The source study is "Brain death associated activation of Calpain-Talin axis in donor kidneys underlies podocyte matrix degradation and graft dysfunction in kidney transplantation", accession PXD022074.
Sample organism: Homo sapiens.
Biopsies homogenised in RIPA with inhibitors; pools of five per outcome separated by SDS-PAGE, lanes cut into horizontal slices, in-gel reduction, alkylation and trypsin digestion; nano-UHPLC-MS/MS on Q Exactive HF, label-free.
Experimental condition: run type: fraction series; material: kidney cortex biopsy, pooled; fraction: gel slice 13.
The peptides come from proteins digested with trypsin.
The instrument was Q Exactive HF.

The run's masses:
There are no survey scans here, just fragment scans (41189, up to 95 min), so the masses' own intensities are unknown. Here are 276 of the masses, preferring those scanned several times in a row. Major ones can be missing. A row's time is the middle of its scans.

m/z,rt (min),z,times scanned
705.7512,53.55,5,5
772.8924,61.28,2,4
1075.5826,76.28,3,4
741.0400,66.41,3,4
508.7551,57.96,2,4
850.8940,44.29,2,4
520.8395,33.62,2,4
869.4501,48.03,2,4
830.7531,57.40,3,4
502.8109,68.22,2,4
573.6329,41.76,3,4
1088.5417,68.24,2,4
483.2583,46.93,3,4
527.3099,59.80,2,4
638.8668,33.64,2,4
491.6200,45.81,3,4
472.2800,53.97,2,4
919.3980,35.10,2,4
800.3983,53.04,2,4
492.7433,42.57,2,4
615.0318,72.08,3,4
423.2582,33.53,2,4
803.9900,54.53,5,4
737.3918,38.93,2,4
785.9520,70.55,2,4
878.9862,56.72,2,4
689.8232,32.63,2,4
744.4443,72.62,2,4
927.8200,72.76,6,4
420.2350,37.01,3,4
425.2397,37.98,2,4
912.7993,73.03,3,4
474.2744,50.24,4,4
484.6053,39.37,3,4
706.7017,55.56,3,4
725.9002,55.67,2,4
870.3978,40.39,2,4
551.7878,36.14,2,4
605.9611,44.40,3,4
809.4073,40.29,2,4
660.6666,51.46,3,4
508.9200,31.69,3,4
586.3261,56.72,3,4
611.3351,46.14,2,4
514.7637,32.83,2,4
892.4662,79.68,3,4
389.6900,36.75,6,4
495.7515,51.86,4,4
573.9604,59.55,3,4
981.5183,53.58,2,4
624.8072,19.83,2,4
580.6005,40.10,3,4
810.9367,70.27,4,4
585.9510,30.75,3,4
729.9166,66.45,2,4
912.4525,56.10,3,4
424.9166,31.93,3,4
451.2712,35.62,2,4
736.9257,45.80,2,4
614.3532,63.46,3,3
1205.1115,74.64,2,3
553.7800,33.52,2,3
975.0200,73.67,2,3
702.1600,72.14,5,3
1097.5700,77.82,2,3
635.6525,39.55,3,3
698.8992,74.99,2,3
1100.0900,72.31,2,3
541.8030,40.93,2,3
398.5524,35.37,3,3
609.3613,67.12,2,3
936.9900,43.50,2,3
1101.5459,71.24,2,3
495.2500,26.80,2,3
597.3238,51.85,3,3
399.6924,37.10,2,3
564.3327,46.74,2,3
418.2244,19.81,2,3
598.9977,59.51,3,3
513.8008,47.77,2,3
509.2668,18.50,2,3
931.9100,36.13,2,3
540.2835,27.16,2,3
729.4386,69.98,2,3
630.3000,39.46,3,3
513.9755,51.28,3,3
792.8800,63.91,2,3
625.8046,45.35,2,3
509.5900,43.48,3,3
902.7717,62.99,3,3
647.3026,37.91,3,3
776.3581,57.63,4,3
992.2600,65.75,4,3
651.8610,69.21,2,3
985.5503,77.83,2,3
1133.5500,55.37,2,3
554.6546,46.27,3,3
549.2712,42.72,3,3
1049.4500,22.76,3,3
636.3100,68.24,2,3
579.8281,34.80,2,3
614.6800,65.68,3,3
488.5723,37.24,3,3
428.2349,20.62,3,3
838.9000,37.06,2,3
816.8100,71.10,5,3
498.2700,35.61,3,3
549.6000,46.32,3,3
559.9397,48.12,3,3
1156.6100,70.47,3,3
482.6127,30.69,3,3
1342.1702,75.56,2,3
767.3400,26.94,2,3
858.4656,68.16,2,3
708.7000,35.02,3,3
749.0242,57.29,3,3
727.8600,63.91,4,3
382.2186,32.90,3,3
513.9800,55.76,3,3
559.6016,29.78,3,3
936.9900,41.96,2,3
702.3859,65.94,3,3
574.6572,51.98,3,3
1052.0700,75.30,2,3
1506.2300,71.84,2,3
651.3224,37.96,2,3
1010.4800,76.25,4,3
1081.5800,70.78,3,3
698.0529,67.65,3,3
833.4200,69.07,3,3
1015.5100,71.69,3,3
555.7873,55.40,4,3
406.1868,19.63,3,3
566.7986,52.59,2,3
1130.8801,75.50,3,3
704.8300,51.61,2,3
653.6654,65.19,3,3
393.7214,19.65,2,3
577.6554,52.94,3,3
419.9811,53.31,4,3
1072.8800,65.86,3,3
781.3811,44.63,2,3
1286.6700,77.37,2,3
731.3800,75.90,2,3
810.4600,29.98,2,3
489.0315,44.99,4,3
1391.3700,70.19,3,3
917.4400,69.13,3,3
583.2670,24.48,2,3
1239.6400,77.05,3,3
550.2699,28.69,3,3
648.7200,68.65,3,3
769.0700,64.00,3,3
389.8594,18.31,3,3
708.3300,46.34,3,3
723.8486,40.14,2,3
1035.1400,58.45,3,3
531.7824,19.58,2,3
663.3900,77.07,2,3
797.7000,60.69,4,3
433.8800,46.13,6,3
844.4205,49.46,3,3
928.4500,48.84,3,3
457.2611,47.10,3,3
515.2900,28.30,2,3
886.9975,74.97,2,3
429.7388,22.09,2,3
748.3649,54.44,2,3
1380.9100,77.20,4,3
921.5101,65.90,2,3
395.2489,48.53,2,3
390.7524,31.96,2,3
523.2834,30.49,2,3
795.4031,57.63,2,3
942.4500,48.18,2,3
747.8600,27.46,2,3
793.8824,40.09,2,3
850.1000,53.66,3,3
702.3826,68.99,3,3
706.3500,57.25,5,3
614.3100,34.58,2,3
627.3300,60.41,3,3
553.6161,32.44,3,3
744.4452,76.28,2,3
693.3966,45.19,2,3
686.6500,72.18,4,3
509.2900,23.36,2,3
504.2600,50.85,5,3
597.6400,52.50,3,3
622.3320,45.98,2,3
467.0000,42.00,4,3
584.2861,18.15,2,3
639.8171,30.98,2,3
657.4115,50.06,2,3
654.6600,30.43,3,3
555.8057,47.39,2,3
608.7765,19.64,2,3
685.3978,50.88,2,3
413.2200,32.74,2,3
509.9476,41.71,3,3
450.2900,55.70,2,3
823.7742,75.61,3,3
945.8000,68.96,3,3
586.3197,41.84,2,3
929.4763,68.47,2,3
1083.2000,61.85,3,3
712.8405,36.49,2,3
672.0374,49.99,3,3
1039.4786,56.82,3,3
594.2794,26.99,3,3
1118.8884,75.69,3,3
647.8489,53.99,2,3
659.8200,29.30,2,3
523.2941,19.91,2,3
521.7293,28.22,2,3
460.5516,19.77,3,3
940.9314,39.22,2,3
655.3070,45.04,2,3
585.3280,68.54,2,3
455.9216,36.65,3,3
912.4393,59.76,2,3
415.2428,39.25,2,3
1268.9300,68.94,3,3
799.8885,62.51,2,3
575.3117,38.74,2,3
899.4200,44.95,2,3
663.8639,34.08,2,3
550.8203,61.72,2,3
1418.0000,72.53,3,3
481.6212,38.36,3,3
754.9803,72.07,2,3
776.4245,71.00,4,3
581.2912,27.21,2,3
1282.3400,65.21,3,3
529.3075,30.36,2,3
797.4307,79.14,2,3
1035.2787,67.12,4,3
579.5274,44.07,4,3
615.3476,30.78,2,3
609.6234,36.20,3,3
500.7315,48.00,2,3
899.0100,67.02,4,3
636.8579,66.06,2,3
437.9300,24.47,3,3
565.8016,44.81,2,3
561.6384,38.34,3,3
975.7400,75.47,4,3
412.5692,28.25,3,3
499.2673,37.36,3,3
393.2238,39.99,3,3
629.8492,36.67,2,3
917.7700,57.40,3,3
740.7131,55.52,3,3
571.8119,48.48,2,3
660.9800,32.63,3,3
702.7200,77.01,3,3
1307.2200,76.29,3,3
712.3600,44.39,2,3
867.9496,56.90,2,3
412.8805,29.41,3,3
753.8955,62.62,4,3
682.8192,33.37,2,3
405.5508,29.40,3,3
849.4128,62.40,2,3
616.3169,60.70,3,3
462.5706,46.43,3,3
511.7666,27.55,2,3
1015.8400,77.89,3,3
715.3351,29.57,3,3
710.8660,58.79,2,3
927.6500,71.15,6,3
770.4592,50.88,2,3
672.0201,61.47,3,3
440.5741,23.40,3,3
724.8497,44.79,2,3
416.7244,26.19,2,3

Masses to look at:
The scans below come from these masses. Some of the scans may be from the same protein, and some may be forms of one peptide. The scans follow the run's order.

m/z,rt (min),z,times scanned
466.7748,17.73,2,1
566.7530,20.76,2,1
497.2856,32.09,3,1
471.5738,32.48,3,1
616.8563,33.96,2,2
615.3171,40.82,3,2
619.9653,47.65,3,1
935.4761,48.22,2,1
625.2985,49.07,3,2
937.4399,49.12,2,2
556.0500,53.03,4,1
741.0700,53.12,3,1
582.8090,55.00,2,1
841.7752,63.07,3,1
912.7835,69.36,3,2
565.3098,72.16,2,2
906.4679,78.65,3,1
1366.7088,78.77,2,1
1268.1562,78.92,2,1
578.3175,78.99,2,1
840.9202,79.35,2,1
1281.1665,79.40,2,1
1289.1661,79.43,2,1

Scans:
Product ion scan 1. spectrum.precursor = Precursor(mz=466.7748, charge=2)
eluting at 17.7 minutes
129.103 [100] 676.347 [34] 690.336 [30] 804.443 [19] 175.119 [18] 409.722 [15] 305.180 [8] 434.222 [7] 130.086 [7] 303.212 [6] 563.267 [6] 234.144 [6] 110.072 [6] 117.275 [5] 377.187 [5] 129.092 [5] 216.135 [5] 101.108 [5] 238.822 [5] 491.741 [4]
Possible peptides: {"KKIEEASK": "99%"}
From: Disabled homolog 2 (DAB2, P98082)
Fragment annotation: 234.144: y2, 305.180: y3, 434.222: y4, 563.267: y5, 676.347: y6, 804.443: y7, 129.103: y1-H2O, 130.086: y1-NH3, 216.135: y2-H2O, 101.108: a1

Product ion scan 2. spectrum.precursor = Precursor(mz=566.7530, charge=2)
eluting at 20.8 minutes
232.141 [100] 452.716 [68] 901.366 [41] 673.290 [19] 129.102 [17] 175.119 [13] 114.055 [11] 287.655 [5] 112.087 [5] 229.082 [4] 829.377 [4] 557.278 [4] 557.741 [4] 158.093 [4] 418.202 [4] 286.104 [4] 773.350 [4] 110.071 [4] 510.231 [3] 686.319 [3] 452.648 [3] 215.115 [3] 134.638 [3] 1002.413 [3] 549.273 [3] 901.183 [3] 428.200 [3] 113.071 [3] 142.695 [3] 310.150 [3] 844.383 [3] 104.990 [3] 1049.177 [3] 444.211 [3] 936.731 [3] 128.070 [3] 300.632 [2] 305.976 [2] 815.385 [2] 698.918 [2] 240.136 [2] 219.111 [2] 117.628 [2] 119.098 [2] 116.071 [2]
Possible peptides: {"[Acetyl]-ADGGSERADGR": "99%"}
From: 26S proteasome non-ATPase regulatory subunit 12 (PSMD12, O00232)
Fragment annotation: 175.119: y1, 232.141: y2, 418.202: y4, 287.655: y5^2, 452.716: y9^2, 510.231: y10^2, 114.055: b1, 229.082: b2, 286.104: b3, 901.366: b9, 158.093: y1-NH3, 215.115: y2-NH3, 557.278: y5-NH3, 686.319: y6-NH3, 773.350: y7-NH3, 112.087: imm(R-NH3)

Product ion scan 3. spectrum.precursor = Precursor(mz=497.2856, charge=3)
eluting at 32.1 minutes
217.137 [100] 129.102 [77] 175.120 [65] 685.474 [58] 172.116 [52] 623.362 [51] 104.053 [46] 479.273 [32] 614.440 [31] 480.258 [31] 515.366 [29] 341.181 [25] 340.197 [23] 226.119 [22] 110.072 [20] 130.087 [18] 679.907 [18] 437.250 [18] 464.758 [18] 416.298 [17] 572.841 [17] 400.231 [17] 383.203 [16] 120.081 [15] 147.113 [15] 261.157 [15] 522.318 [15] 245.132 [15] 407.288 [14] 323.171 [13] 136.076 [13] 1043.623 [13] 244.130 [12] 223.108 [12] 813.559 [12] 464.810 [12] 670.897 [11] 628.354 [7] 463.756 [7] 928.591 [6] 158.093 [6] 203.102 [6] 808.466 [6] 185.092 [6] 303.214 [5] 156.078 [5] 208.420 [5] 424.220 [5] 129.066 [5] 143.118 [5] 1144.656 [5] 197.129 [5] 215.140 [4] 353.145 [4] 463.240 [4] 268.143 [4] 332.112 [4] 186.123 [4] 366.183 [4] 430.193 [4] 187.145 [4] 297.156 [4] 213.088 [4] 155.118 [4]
Possible peptides: {"MLTTDDKAVVLKR": "99%"}
From: FAD-dependent oxidoreductase domain-containing protein 1 (FOXRED1, Q96CU9)
Fragment annotation: 175.120: y1, 303.214: y2, 416.298: y3, 515.366: y4, 614.440: y5, 685.474: y6, 813.559: y7, 407.288: y7^2, 928.591: y8, 1043.623: y9, 522.318: y9^2, 1144.656: y10, 572.841: y10^2, 623.362: y11^2, 679.907: y12^2, 245.132: b2, 158.093: y1-NH3, 670.897: y12-H2O^2, 430.193: b8-NH3^2, 217.137: a2, 185.092: TT-H2O internal, 187.145: LT-CO internal, 197.129: LT-H2O internal, 203.102: TT internal, 215.140: LT internal, 244.130: DK internal, 332.112: TDD internal, 104.053: imm(M)

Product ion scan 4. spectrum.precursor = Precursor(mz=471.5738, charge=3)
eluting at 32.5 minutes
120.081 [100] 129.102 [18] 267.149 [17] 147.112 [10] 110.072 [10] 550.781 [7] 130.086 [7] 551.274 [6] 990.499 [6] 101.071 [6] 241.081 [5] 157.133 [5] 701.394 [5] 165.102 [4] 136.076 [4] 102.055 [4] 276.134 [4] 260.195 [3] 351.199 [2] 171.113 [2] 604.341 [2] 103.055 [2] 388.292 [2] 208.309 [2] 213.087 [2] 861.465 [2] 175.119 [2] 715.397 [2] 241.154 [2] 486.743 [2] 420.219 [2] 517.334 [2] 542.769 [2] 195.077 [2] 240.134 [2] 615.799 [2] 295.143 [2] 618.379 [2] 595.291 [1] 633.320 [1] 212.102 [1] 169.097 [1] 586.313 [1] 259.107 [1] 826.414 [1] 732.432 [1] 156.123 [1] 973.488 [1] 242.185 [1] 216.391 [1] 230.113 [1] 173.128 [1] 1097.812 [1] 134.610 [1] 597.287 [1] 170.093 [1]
Possible peptides: {"FFQEENTEKLK": "99%"}
From: 26S proteasome non-ATPase regulatory subunit 12 (PSMD12, O00232)
Fragment annotation: 147.112: y1, 260.195: y2, 388.292: y3, 517.334: y4, 618.379: y5, 732.432: y6, 861.465: y7, 990.499: y8, 633.320: y10^2, 295.143: b2, 129.102: y1-H2O, 130.086: y1-NH3, 242.185: y2-H2O, 715.397: y6-NH3, 973.488: y8-NH3, 550.781: y9-H2O^2, 551.274: y9-NH3^2, 267.149: a2, 276.134: FQ internal, 101.071: imm(Q), 102.055: imm(E), 120.081: imm(F)

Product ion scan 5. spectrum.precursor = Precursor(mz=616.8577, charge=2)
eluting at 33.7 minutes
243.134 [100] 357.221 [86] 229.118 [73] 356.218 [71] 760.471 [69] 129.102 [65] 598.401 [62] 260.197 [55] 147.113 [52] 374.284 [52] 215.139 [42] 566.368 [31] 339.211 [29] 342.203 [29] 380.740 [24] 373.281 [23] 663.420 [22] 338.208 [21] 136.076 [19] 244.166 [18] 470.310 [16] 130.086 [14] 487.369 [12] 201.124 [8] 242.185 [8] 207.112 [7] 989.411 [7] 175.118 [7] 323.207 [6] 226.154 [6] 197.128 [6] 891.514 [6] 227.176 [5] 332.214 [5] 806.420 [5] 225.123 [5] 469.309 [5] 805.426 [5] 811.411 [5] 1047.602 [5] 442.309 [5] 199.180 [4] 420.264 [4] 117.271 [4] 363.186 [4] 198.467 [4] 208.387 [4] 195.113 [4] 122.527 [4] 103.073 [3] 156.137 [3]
Possible peptides: {"VEIMPPPPKPK": "99%"}
From: Lipoamide acyltransferase component of branched-chain alpha-keto acid dehydrogenase complex, mitochondrial (DBT, P11182)
Fragment annotation: 147.113: y1, 244.166: y2, 469.309: y4, 566.368: y5, 663.420: y6, 332.214: y6^2, 760.471: y7, 380.740: y7^2, 891.514: y8, 229.118: b2, 342.203: b3, 129.102: y1-H2O, 130.086: y1-NH3, 226.154: y2-H2O, 201.124: a2, 323.207: PPK internal, 420.264: PPPK internal

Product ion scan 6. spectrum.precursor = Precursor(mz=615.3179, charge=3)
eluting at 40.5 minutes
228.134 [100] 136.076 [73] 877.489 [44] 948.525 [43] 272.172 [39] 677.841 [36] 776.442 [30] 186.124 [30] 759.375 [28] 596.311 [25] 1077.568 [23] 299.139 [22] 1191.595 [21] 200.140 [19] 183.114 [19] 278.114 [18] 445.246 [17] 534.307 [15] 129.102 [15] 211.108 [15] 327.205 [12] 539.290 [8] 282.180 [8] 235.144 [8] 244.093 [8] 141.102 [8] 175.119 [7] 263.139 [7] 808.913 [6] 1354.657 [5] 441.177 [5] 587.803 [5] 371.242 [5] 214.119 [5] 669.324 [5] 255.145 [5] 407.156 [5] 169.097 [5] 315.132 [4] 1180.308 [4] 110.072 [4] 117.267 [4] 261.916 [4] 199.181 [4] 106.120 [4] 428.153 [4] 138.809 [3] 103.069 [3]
Possible peptides: {"INVYYNEATGGKYVPR": "99%"}
From: Tubulin beta-4B chain (TUBB4B, P68371)
Fragment annotation: 175.119: y1, 272.172: y2, 371.242: y3, 186.124: y3^2, 534.307: y4, 776.442: y7, 877.489: y8, 948.525: y9, 1077.568: y10, 539.290: y10^2, 596.311: y11^2, 677.841: y12^2, 759.375: y13^2, 808.913: y14^2, 228.134: b2, 327.205: b3, 255.145: y2-NH3, 587.803: y11-NH3^2, 669.324: y12-NH3^2, 211.108: b2-NH3, 200.140: a2, 214.119: NV internal, 235.144: VY-CO internal, 244.093: NE internal, 263.139: VY internal, 278.114: YN internal, 315.132: NEA internal, 407.156: YNE internal, 441.177: YYN internal, 136.076: imm(Y)

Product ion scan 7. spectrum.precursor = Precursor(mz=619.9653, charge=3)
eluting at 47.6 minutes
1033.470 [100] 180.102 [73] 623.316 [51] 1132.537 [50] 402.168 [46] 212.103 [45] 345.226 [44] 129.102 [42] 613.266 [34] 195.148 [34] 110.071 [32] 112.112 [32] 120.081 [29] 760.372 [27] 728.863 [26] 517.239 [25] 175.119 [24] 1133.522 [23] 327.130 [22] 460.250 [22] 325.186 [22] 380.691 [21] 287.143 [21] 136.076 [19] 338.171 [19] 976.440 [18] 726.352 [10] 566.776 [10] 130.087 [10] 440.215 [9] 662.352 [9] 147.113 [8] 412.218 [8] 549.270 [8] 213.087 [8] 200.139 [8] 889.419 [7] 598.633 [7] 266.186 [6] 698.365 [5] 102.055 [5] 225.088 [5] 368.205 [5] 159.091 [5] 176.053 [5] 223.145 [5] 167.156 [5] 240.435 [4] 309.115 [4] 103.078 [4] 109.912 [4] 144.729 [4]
Possible peptides: {"[Acetyl]-IMDPNIVGSEHYDVAR": "90%"}
From: ATP synthase F(1) complex subunit beta, mitochondrial (ATP5F1B, P06576)
Fragment annotation: 175.119: y1, 345.226: y3, 460.250: y4, 623.316: y5, 760.372: y6, 380.691: y6^2, 889.419: y7, 976.440: y8, 1033.470: y9, 517.239: y9^2, 1132.537: y10, 566.776: y10^2, 728.863: y13^2, 287.143: b2, 402.168: b3, 613.266: b5, 726.352: b6, 212.103: PN internal, 213.087: DP internal, 325.186: PNI internal, 327.130: DPN internal, 440.215: DPNI internal, 102.055: imm(E), 110.071: imm(H), 136.076: imm(Y)

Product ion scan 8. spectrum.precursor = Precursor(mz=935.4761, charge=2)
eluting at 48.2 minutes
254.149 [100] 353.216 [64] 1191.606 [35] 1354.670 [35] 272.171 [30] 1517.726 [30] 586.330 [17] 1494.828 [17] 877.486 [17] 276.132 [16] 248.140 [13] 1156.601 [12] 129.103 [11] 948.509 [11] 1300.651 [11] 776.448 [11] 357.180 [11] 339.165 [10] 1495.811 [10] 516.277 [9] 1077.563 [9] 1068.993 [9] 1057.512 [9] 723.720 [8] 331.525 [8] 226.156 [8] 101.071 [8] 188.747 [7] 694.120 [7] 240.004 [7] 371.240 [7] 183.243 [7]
Relative to scan 6, the neutral mass is about 26.01 Da heavier. Shared peaks include scan 6's y2, y3, y7, y8, y9 and y10. Moved by the same mass: that scan's b3 to 353.216.
Possible peptides: {"[Delta:H(2)C(2)]-INVYYNEATGGKYVPR": "85%"}
From: Tubulin beta-4B chain (TUBB4B, P68371)
Fragment annotation: 272.171: y2, 371.240: y3, 776.448: y7, 877.486: y8, 948.509: y9, 1077.563: y10, 1191.606: y11, 1354.670: y12, 1517.726: y13, 254.149: b2, 353.216: b3, 516.277: b4, 226.156: a2

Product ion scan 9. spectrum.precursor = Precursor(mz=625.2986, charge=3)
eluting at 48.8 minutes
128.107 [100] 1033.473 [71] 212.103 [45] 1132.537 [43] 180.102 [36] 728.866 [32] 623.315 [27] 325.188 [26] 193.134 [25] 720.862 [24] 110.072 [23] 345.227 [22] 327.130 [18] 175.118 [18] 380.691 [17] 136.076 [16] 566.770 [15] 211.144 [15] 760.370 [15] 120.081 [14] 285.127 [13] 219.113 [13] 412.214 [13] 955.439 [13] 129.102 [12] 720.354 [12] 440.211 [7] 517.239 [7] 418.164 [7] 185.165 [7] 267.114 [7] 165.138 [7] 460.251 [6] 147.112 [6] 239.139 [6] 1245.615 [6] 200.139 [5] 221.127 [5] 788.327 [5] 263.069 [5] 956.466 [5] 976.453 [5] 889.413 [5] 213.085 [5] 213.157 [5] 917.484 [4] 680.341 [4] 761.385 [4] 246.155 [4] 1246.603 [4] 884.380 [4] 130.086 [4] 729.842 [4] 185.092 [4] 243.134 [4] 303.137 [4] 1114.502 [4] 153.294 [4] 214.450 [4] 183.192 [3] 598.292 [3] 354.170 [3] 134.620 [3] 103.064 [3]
Against scan 7, this peptide measures about 16.00 Da heavier. The peaks in common include that scan's y6^2, y7, y8, y9, y9^2, y10, y10^2 and y13^2. Moved by the same mass: scan 7's b2 to 303.137, b3 to 418.164.
Possible peptides: {"[Acetyl]-IM[Oxidation]DPNIVGSEHYDVAR": "90%"}
From: ATP synthase F(1) complex subunit beta, mitochondrial (ATP5F1B, P06576)
Fragment annotation: 175.118: y1, 246.155: y2, 345.227: y3, 460.251: y4, 623.315: y5, 760.370: y6, 380.691: y6^2, 889.413: y7, 976.453: y8, 1033.473: y9, 517.239: y9^2, 1132.537: y10, 566.770: y10^2, 1245.615: y11, 680.341: y12^2, 728.866: y13^2, 303.137: b2, 418.164: b3, 1114.502: b10, 720.354: y13-NH3^2, 239.139: b2-CH4SO, 285.127: b2-H2O, 128.107: a1, 185.092: DP-CO internal, 212.103: PN internal, 213.085: DP internal, 263.069: M[Oxidation]D internal, 325.188: PNI internal, 327.130: DPN internal, 440.211: DPNI internal, 110.072: imm(H), 136.076: imm(Y)

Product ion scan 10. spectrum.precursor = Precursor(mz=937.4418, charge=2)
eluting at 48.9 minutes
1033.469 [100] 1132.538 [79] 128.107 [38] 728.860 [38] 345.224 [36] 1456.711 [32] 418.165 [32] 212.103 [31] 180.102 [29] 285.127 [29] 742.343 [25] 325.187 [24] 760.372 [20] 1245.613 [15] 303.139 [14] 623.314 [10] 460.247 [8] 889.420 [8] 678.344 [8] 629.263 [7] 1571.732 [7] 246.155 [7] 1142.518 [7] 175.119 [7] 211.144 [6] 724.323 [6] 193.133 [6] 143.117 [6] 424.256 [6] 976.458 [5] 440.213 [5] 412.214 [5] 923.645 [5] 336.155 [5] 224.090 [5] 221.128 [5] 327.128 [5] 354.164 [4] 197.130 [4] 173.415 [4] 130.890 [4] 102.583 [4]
Same neutral mass as scan 9, in a different charge state and at about the same time. Recurring here: scan 9's y5, y6, y7, y8, y9, y10, y11 and y13^2.
Possible peptides: {"[Acetyl]-IM[Oxidation]DPNIVGSEHYDVAR": "85%"}
From: ATP synthase F(1) complex subunit beta, mitochondrial (ATP5F1B, P06576)
Fragment annotation: 175.119: y1, 246.155: y2, 345.224: y3, 460.247: y4, 623.314: y5, 760.372: y6, 889.420: y7, 976.458: y8, 1033.469: y9, 1132.538: y10, 1245.613: y11, 1456.711: y13, 728.860: y13^2, 1571.732: y14, 303.139: b2, 418.165: b3, 629.263: b5, 742.343: b6, 285.127: b2-H2O, 354.164: b3-CH4SO, 678.344: b6-CH4SO, 724.323: b6-H2O, 128.107: a1, 212.103: PN internal, 325.187: PNI internal, 327.128: DPN internal, 424.256: PNIV internal, 440.213: DPNI internal

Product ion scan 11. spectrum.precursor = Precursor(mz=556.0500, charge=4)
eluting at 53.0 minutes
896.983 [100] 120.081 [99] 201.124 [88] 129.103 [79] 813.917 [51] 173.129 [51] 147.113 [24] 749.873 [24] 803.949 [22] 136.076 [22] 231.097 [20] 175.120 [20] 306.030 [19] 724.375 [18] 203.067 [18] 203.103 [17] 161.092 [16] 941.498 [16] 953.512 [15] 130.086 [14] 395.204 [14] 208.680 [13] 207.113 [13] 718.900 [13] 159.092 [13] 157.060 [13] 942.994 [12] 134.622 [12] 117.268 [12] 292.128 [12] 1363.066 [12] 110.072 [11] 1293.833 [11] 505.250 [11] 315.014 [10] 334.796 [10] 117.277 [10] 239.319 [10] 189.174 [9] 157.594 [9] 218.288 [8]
Possible peptides: {"LSDIGEGIREVTVKEWYVK": "90%"}
From: Lipoamide acyltransferase component of branched-chain alpha-keto acid dehydrogenase complex, mitochondrial (DBT, P11182)
Fragment annotation: 147.113: y1, 724.375: y5, 718.900: y11^2, 803.949: y13^2, 896.983: y15^2, 953.512: y16^2, 201.124: b2, 941.498: b9, 129.103: y1-H2O, 130.086: y1-NH3, 173.129: a2, 203.067: SD internal, 136.076: imm(Y), 159.092: imm(W)

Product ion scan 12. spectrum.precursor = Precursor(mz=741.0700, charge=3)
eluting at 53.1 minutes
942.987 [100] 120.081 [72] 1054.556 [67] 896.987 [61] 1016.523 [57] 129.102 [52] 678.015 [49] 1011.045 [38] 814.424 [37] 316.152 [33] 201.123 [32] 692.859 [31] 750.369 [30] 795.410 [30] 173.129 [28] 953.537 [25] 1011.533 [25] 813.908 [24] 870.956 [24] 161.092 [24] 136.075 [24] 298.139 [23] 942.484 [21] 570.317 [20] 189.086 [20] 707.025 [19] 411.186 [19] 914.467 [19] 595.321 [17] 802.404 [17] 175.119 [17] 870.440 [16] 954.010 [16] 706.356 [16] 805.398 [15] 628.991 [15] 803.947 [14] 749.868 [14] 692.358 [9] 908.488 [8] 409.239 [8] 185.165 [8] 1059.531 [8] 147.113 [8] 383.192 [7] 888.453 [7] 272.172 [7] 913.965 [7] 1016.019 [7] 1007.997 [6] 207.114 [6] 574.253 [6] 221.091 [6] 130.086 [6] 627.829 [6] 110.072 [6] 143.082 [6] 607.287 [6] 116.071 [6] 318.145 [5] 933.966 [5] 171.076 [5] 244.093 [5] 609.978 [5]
The same neutral mass as scan 11, in a different charge state and at about the same time. The peaks in common include scan 11's b2, y1, y13^2 and y15^2.
Possible peptides: {"LSDIGEGIREVTVKEWYVK": "90%"}
From: Lipoamide acyltransferase component of branched-chain alpha-keto acid dehydrogenase complex, mitochondrial (DBT, P11182)
Fragment annotation: 147.113: y1, 409.239: y3, 595.321: y4, 803.947: y13^2, 896.987: y15^2, 953.537: y16^2, 1011.045: y17^2, 1054.556: y18^2, 201.123: b2, 316.152: b3, 129.102: y1-H2O, 130.086: y1-NH3, 706.356: y5-H2O, 888.453: y15-NH3^2, 298.139: b3-H2O, 173.129: a2, 244.093: GEG internal, 607.287: KEWY internal, 136.075: imm(Y)

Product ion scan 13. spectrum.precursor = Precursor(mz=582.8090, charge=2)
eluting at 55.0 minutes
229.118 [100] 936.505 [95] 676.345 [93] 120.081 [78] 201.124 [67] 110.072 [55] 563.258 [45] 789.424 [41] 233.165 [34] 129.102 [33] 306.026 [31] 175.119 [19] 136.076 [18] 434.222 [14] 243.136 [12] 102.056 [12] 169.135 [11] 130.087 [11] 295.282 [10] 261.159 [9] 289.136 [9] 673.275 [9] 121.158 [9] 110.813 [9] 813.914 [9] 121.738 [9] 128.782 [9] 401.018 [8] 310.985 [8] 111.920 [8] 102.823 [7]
Possible peptides: {"VEFILEQMR": "99%"}
From: 26S proteasome non-ATPase regulatory subunit 12 (PSMD12, O00232)
Fragment annotation: 175.119: y1, 434.222: y3, 563.258: y4, 676.345: y5, 789.424: y6, 936.505: y7, 229.118: b2, 289.136: y2-NH3, 201.124: a2, 233.165: FI-CO internal, 243.136: LE internal, 261.159: FI internal, 102.056: imm(E), 120.081: imm(F)

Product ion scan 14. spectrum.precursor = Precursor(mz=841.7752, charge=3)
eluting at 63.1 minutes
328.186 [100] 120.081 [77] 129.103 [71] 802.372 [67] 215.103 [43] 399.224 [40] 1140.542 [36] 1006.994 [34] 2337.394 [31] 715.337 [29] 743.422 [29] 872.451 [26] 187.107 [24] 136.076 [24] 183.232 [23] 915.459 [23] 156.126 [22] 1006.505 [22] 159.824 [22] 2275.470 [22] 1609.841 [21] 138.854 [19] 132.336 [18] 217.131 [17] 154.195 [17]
Possible peptides: {"DVLALPIFKQEEPQLSPENEAR": "90%"}
From: Transcription factor CP2-like protein 1 (TFCP2L1, Q9NZI6)
Fragment annotation: 715.337: y6, 802.372: y7, 915.459: y8, 1140.542: y10, 1006.505: y17^2, 215.103: b2, 328.186: b3, 399.224: b4, 187.107: a2, 120.081: imm(F)

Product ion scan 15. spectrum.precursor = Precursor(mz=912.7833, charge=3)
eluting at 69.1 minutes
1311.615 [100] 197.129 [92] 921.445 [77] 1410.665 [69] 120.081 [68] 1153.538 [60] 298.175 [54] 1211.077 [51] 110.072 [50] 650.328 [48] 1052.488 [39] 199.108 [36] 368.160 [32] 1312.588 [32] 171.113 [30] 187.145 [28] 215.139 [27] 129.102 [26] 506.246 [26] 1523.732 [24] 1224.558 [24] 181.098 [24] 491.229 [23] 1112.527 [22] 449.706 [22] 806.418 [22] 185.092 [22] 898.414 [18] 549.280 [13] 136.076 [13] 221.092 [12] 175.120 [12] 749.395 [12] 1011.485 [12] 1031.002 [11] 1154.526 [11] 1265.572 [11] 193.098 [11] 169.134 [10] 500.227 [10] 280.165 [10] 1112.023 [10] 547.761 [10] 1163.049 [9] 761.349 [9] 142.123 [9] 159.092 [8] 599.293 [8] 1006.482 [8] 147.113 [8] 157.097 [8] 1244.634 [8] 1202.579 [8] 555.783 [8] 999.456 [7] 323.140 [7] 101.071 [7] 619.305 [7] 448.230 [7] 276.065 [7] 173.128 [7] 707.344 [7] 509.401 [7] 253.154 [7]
Possible peptides: {"LTTPTYGDLNHLVSATMS[Formyl]GVTTC[Carbamidomethyl]LR": "90%"}
From: Tubulin beta-4B chain (TUBB4B, P68371) (or a close relative)
Fragment annotation: 175.120: y1, 448.230: y3, 549.280: y4, 650.328: y5, 749.395: y6, 806.418: y7, 921.445: y8, 1052.488: y9, 1153.538: y10, 1224.558: y11, 1311.615: y12, 1410.665: y13, 1523.732: y14, 1112.023: y20^2, 1211.077: y22^2, 215.139: b2, 1202.579: y22-NH3^2, 197.129: b2-H2O, 298.175: b3-H2O, 187.145: a2, 129.102: GV-CO internal, 157.097: GV internal, 171.113: TP-CO internal, 181.098: TP-H2O internal, 193.098: YG-CO internal, 199.108: TP internal, 221.092: YG internal, 110.072: imm(H), 136.076: imm(Y), 1112.527: y20^2 M+1

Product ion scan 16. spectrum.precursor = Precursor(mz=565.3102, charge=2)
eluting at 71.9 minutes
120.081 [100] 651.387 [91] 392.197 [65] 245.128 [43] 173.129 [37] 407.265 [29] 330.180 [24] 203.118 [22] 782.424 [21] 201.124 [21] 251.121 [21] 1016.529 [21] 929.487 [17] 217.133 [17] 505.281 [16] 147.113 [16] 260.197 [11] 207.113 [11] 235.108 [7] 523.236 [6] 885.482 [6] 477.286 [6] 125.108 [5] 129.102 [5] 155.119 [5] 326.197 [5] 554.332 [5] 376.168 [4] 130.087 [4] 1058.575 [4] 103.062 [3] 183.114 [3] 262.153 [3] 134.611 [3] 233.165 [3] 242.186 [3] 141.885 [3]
Possible peptides: {"LSFMPFFLK": "99%"}
From: Lipoamide acyltransferase component of branched-chain alpha-keto acid dehydrogenase complex, mitochondrial (DBT, P11182)
Fragment annotation: 147.113: y1, 260.197: y2, 407.265: y3, 554.332: y4, 651.387: y5, 326.197: y5^2, 782.424: y6, 929.487: y7, 1016.529: y8, 201.124: b2, 129.102: y1-H2O, 130.087: y1-NH3, 242.186: y2-H2O, 183.114: b2-H2O, 330.180: b3-H2O, 173.129: a2, 207.113: SF-CO internal, 217.133: PF-CO internal, 235.108: SF internal, 245.128: PF internal, 376.168: FMP internal, 392.197: PFF internal, 505.281: PFFL internal, 523.236: FMPF internal, 120.081: imm(F)

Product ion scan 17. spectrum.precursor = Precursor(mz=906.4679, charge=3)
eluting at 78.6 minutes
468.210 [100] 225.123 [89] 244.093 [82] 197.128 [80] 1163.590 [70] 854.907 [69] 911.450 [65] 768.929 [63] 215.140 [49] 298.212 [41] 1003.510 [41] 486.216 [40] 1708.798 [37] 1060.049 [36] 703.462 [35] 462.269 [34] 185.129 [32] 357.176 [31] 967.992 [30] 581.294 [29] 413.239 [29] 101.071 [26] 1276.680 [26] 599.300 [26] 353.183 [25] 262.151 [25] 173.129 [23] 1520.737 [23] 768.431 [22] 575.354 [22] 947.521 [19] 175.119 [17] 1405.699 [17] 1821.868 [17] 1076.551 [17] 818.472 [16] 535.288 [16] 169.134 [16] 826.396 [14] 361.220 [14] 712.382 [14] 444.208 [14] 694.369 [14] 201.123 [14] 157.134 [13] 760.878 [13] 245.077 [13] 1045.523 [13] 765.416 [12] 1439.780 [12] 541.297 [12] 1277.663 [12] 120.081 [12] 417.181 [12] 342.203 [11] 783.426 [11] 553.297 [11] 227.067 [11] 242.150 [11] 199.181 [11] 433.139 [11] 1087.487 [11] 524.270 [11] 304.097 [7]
Possible peptides: {"[Acetyl]-SLQDIIAILGMDELSEEDKLTVSR": "35%"}
From: ATP synthase F(1) complex subunit beta, mitochondrial (ATP5F1B, P06576), if the peptide is right
Fragment annotation: 175.119: y1, 262.151: y2, 361.220: y3, 462.269: y4, 575.354: y5, 818.472: y7, 947.521: y8, 1076.551: y9, 1163.590: y10, 1276.680: y11, 1405.699: y12, 1520.737: y13, 760.878: y13^2, 826.396: y14^2, 1708.798: y15, 854.907: y15^2, 1821.868: y16, 911.450: y16^2, 967.992: y17^2, 1003.510: y18^2, 1060.049: y19^2, 486.216: b4, 599.300: b5, 712.382: b6, 783.426: b7, 225.123: b2-H2O, 353.183: b3-H2O, 468.210: b4-H2O, 581.294: b5-H2O, 694.369: b6-H2O, 765.416: b7-H2O, 215.140: a2, 157.134: IA-CO internal, 173.129: LS-CO internal, 185.129: IA internal, 201.123: LS internal, 227.067: DE-H2O internal, 242.150: LQ internal, 244.093: QD internal, 245.077: DE internal, 298.212: IIA internal, 304.097: GMD internal, 342.203: DII internal, 357.176: LQD internal, 413.239: DIIA internal, 417.181: LGMD internal, 433.139: GMDE internal, 101.071: imm(Q)

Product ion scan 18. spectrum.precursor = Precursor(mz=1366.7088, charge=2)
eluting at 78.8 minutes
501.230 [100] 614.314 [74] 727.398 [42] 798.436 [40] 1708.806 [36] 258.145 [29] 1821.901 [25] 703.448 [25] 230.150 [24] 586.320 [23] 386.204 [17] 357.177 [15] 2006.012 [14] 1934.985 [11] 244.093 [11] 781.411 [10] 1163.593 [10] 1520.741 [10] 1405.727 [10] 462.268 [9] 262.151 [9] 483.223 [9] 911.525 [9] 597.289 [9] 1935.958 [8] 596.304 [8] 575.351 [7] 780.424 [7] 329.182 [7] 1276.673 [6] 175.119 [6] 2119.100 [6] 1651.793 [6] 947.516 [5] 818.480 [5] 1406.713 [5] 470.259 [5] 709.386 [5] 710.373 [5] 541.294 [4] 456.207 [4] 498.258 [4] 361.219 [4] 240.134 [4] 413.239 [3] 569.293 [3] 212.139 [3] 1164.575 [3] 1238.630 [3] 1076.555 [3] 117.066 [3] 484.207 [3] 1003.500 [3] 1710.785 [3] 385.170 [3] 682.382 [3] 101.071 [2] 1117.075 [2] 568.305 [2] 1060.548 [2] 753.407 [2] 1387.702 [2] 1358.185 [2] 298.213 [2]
Possible peptides: {"[Carbamidomethyl]-SLQDIIAILGMDELSEEDKLTVSR": "75%"}
From: ATP synthase F(1) complex subunit beta, mitochondrial (ATP5F1B, P06576), if the peptide is right
Fragment annotation: 175.119: y1, 262.151: y2, 361.219: y3, 462.268: y4, 575.351: y5, 703.448: y6, 818.480: y7, 947.516: y8, 1076.555: y9, 1163.593: y10, 1276.673: y11, 1405.727: y12, 1520.741: y13, 1651.793: y14, 1708.806: y15, 1821.901: y16, 1934.985: y17, 2006.012: y18, 1003.500: y18^2, 2119.100: y19, 258.145: b2, 386.204: b3, 501.230: b4, 614.314: b5, 727.398: b6, 798.436: b7, 911.525: b8, 1387.702: y12-H2O, 240.134: b2-H2O, 483.223: b4-H2O, 484.207: b4-NH3, 596.304: b5-H2O, 597.289: b5-NH3, 709.386: b6-H2O, 710.373: b6-NH3, 780.424: b7-H2O, 781.411: b7-NH3, 117.066: a1, 230.150: a2, 586.320: a5, 1358.185: p-NH3^2, 244.093: QD internal, 298.213: IIA internal, 357.177: LQD internal, 413.239: DIIA internal, 470.259: LQDI internal, 101.071: imm(Q)

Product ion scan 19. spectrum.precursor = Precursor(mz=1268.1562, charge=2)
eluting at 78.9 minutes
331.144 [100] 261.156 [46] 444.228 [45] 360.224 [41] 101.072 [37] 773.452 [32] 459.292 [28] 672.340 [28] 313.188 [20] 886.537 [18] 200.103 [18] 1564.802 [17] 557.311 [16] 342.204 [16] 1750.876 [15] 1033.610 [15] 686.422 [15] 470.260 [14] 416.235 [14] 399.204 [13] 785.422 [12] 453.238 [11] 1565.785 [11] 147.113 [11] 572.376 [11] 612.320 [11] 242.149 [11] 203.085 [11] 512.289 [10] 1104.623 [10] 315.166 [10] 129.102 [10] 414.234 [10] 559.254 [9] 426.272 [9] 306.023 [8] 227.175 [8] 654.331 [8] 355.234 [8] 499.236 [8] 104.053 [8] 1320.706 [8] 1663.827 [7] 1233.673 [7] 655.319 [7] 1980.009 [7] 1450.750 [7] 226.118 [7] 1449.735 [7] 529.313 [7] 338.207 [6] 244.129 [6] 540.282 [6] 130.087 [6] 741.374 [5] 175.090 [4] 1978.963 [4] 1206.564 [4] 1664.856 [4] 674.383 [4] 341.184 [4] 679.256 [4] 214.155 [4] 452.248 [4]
Possible peptides: {"MAQLLDLSVDESEAFLSNLVVNK": "99%"}
From: 26S proteasome non-ATPase regulatory subunit 12 (PSMD12, O00232)
Fragment annotation: 147.113: y1, 261.156: y2, 360.224: y3, 459.292: y4, 572.376: y5, 686.422: y6, 773.452: y7, 886.537: y8, 1033.610: y9, 1233.673: y11, 1320.706: y12, 1564.802: y14, 1750.876: y16, 203.085: b2, 331.144: b3, 444.228: b4, 557.311: b5, 672.340: b6, 785.422: b7, 129.102: y1-H2O, 130.087: y1-NH3, 244.129: y2-NH3, 540.282: b5-NH3, 654.331: b6-H2O, 655.319: b6-NH3, 175.090: a2, 416.235: a4, 529.313: a5, 200.103: AQ internal, 214.155: QL-CO internal, 227.175: LL internal, 242.149: QL internal, 313.188: AQL internal, 315.166: LSN internal, 342.204: LLD internal, 355.234: QLL internal, 414.234: SNLV internal, 426.272: AQLL internal, 470.260: QLLD internal, 101.072: imm(Q), 104.053: imm(M)

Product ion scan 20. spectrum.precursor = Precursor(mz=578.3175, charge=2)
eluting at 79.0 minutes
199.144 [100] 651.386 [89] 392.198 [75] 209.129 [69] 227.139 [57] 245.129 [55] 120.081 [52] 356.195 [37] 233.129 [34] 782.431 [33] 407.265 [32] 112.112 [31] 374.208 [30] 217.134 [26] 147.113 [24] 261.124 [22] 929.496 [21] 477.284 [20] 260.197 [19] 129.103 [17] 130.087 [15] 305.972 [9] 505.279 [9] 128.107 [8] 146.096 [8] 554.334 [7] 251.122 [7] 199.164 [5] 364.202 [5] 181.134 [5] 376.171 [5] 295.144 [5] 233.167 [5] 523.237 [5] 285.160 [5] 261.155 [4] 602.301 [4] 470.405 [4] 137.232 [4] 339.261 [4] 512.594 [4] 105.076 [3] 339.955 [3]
Compared with scan 16, this peptide measures about 26.01 Da heavier. Shared peaks include scan 16's y1, y2, y3, y4, y5, y6 and y7. Shifted by that mass: scan 16's b2 to 227.139.
Possible peptides: {"[Delta:H(2)C(2)]-LSFMPFFLK": "90%"}
From: Lipoamide acyltransferase component of branched-chain alpha-keto acid dehydrogenase complex, mitochondrial (DBT, P11182)
Fragment annotation: 147.113: y1, 260.197: y2, 407.265: y3, 554.334: y4, 651.386: y5, 782.431: y6, 929.496: y7, 227.139: b2, 374.208: b3, 602.301: b5, 129.103: y1-H2O, 130.087: y1-NH3, 209.129: b2-H2O, 356.195: b3-H2O, 112.112: a1, 199.144: a2, 217.134: PF-CO internal, 245.129: PF internal, 295.144: FF internal, 376.171: FMP internal, 392.198: PFF internal, 505.279: PFFL internal, 523.237: FMPF internal, 120.081: imm(F)

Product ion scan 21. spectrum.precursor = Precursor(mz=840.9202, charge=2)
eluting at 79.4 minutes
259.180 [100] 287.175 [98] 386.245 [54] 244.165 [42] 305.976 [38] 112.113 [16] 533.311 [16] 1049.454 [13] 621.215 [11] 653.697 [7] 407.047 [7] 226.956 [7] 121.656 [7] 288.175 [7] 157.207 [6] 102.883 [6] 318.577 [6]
Possible peptides: {"[Delta:H(2)C(2)]-FLVFVANFDENDPK": "40%"}
From: Rab GDP dissociation inhibitor alpha (GDI1, P31150), if the peptide is right
Fragment annotation: 244.165: y2, 1049.454: y9, 287.175: b2, 386.245: b3, 533.311: b4, 259.180: a2

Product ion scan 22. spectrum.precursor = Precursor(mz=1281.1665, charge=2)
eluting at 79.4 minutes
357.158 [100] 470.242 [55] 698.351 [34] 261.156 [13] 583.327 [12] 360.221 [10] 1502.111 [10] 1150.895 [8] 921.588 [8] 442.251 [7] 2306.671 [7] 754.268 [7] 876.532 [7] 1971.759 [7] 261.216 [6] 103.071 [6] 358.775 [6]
Possible peptides: {"[Delta:H(2)C(2)]-MAQLLDLSVDESEAFLSNLVVNK": "40%"}
From: 26S proteasome non-ATPase regulatory subunit 12 (PSMD12, O00232), if the peptide is right
Fragment annotation: 261.156: y2, 360.221: y3, 357.158: b3, 470.242: b4, 583.327: b5, 698.351: b6

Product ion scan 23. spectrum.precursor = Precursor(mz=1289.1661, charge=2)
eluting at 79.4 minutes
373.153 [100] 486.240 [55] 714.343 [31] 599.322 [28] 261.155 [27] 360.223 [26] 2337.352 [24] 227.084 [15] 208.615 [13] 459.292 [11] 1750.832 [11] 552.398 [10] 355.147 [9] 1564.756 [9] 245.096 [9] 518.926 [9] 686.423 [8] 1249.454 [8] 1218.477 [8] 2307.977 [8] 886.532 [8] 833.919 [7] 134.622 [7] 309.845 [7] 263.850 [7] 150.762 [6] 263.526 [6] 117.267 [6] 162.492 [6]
Compared with scan 19, this peptide measures about 42.02 Da heavier. Recurring here: scan 19's y2, y3, y4, y6 and y8. Shifted by that mass: that scan's b4 to 486.240, b5 to 599.322, b6 to 714.343.
Possible peptides: {"[Delta:H(2)C(2)]-M[Oxidation]AQLLDLSVDESEAFLSNLVVNK": "90%"}
From: 26S proteasome non-ATPase regulatory subunit 12 (PSMD12, O00232)
Fragment annotation: 261.155: y2, 360.223: y3, 459.292: y4, 686.423: y6, 886.532: y8, 245.096: b2, 373.153: b3, 486.240: b4, 599.322: b5, 714.343: b6, 227.084: b2-H2O, 355.147: b3-H2O

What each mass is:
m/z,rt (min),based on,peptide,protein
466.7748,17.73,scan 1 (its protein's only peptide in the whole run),KKIEEASK,DAB2 (rests on one peptide)
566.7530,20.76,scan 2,[Acetyl]-ADGGSERADGR,PSMD12
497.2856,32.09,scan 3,MLTTDDKAVVLKR,FOXRED1
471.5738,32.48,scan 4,FFQEENTEKLK,PSMD12
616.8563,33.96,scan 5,VEIMPPPPKPK,DBT
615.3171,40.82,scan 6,INVYYNEATGGKYVPR,TUBB4B
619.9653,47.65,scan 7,[Acetyl]-IMDPNIVGSEHYDVAR,ATP5F1B
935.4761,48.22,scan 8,[Delta:H(2)C(2)]-INVYYNEATGGKYVPR,TUBB4B
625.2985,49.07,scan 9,[Acetyl]-IM[Oxidation]DPNIVGSEHYDVAR,ATP5F1B
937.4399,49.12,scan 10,[Acetyl]-IM[Oxidation]DPNIVGSEHYDVAR,ATP5F1B
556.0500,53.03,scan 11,LSDIGEGIREVTVKEWYVK,DBT
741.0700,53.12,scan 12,LSDIGEGIREVTVKEWYVK,DBT
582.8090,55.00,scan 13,VEFILEQMR,PSMD12
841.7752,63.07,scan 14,DVLALPIFKQEEPQLSPENEAR,TFCP2L1
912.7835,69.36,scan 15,LTTPTYGDLNHLVSATMS[Formyl]GVTTC[Carbamidomethyl]LR,TUBB4B (or a close relative)
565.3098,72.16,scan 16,LSFMPFFLK,DBT
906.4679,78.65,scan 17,[Acetyl]-SLQDIIAILGMDELSEEDKLTVSR (only a guess),"ATP5F1B, if the peptide is right"
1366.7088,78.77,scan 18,[Carbamidomethyl]-SLQDIIAILGMDELSEEDKLTVSR (uncertain),"ATP5F1B, if the peptide is right"
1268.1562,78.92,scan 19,MAQLLDLSVDESEAFLSNLVVNK,PSMD12
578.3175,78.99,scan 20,[Delta:H(2)C(2)]-LSFMPFFLK,DBT
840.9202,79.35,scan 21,[Delta:H(2)C(2)]-FLVFVANFDENDPK (only a guess),"GDI1, if the peptide is right"
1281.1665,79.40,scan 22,[Delta:H(2)C(2)]-MAQLLDLSVDESEAFLSNLVVNK (only a guess),"PSMD12, if the peptide is right"
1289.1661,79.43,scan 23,[Delta:H(2)C(2)]-M[Oxidation]AQLLDLSVDESEAFLSNLVVNK,PSMD12

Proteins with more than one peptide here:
- Scans 2, 4, 13, 19 and 23: 4 peptides of 26S proteasome non-ATPase regulatory subunit 12 (PSMD12, O00232). These scans cover residues 2-12, 183-191, 213-223 and 378-400 of its 456 residues. Scan 22 may belong here too.
- Scans 5, 11, 12, 16 and 20: 3 peptides of Lipoamide acyltransferase component of branched-chain alpha-keto acid dehydrogenase complex, mitochondrial (DBT, P11182). These scans cover residues 69-87, 223-233 and 305-313 of its 482 residues.
- Scans 6, 8 and 15: 2 peptides of Tubulin beta-4B chain (TUBB4B, P68371). These scans cover residues 47-62 and 217-241 of its 445 residues. 1 of the peptides could also come from a close relative.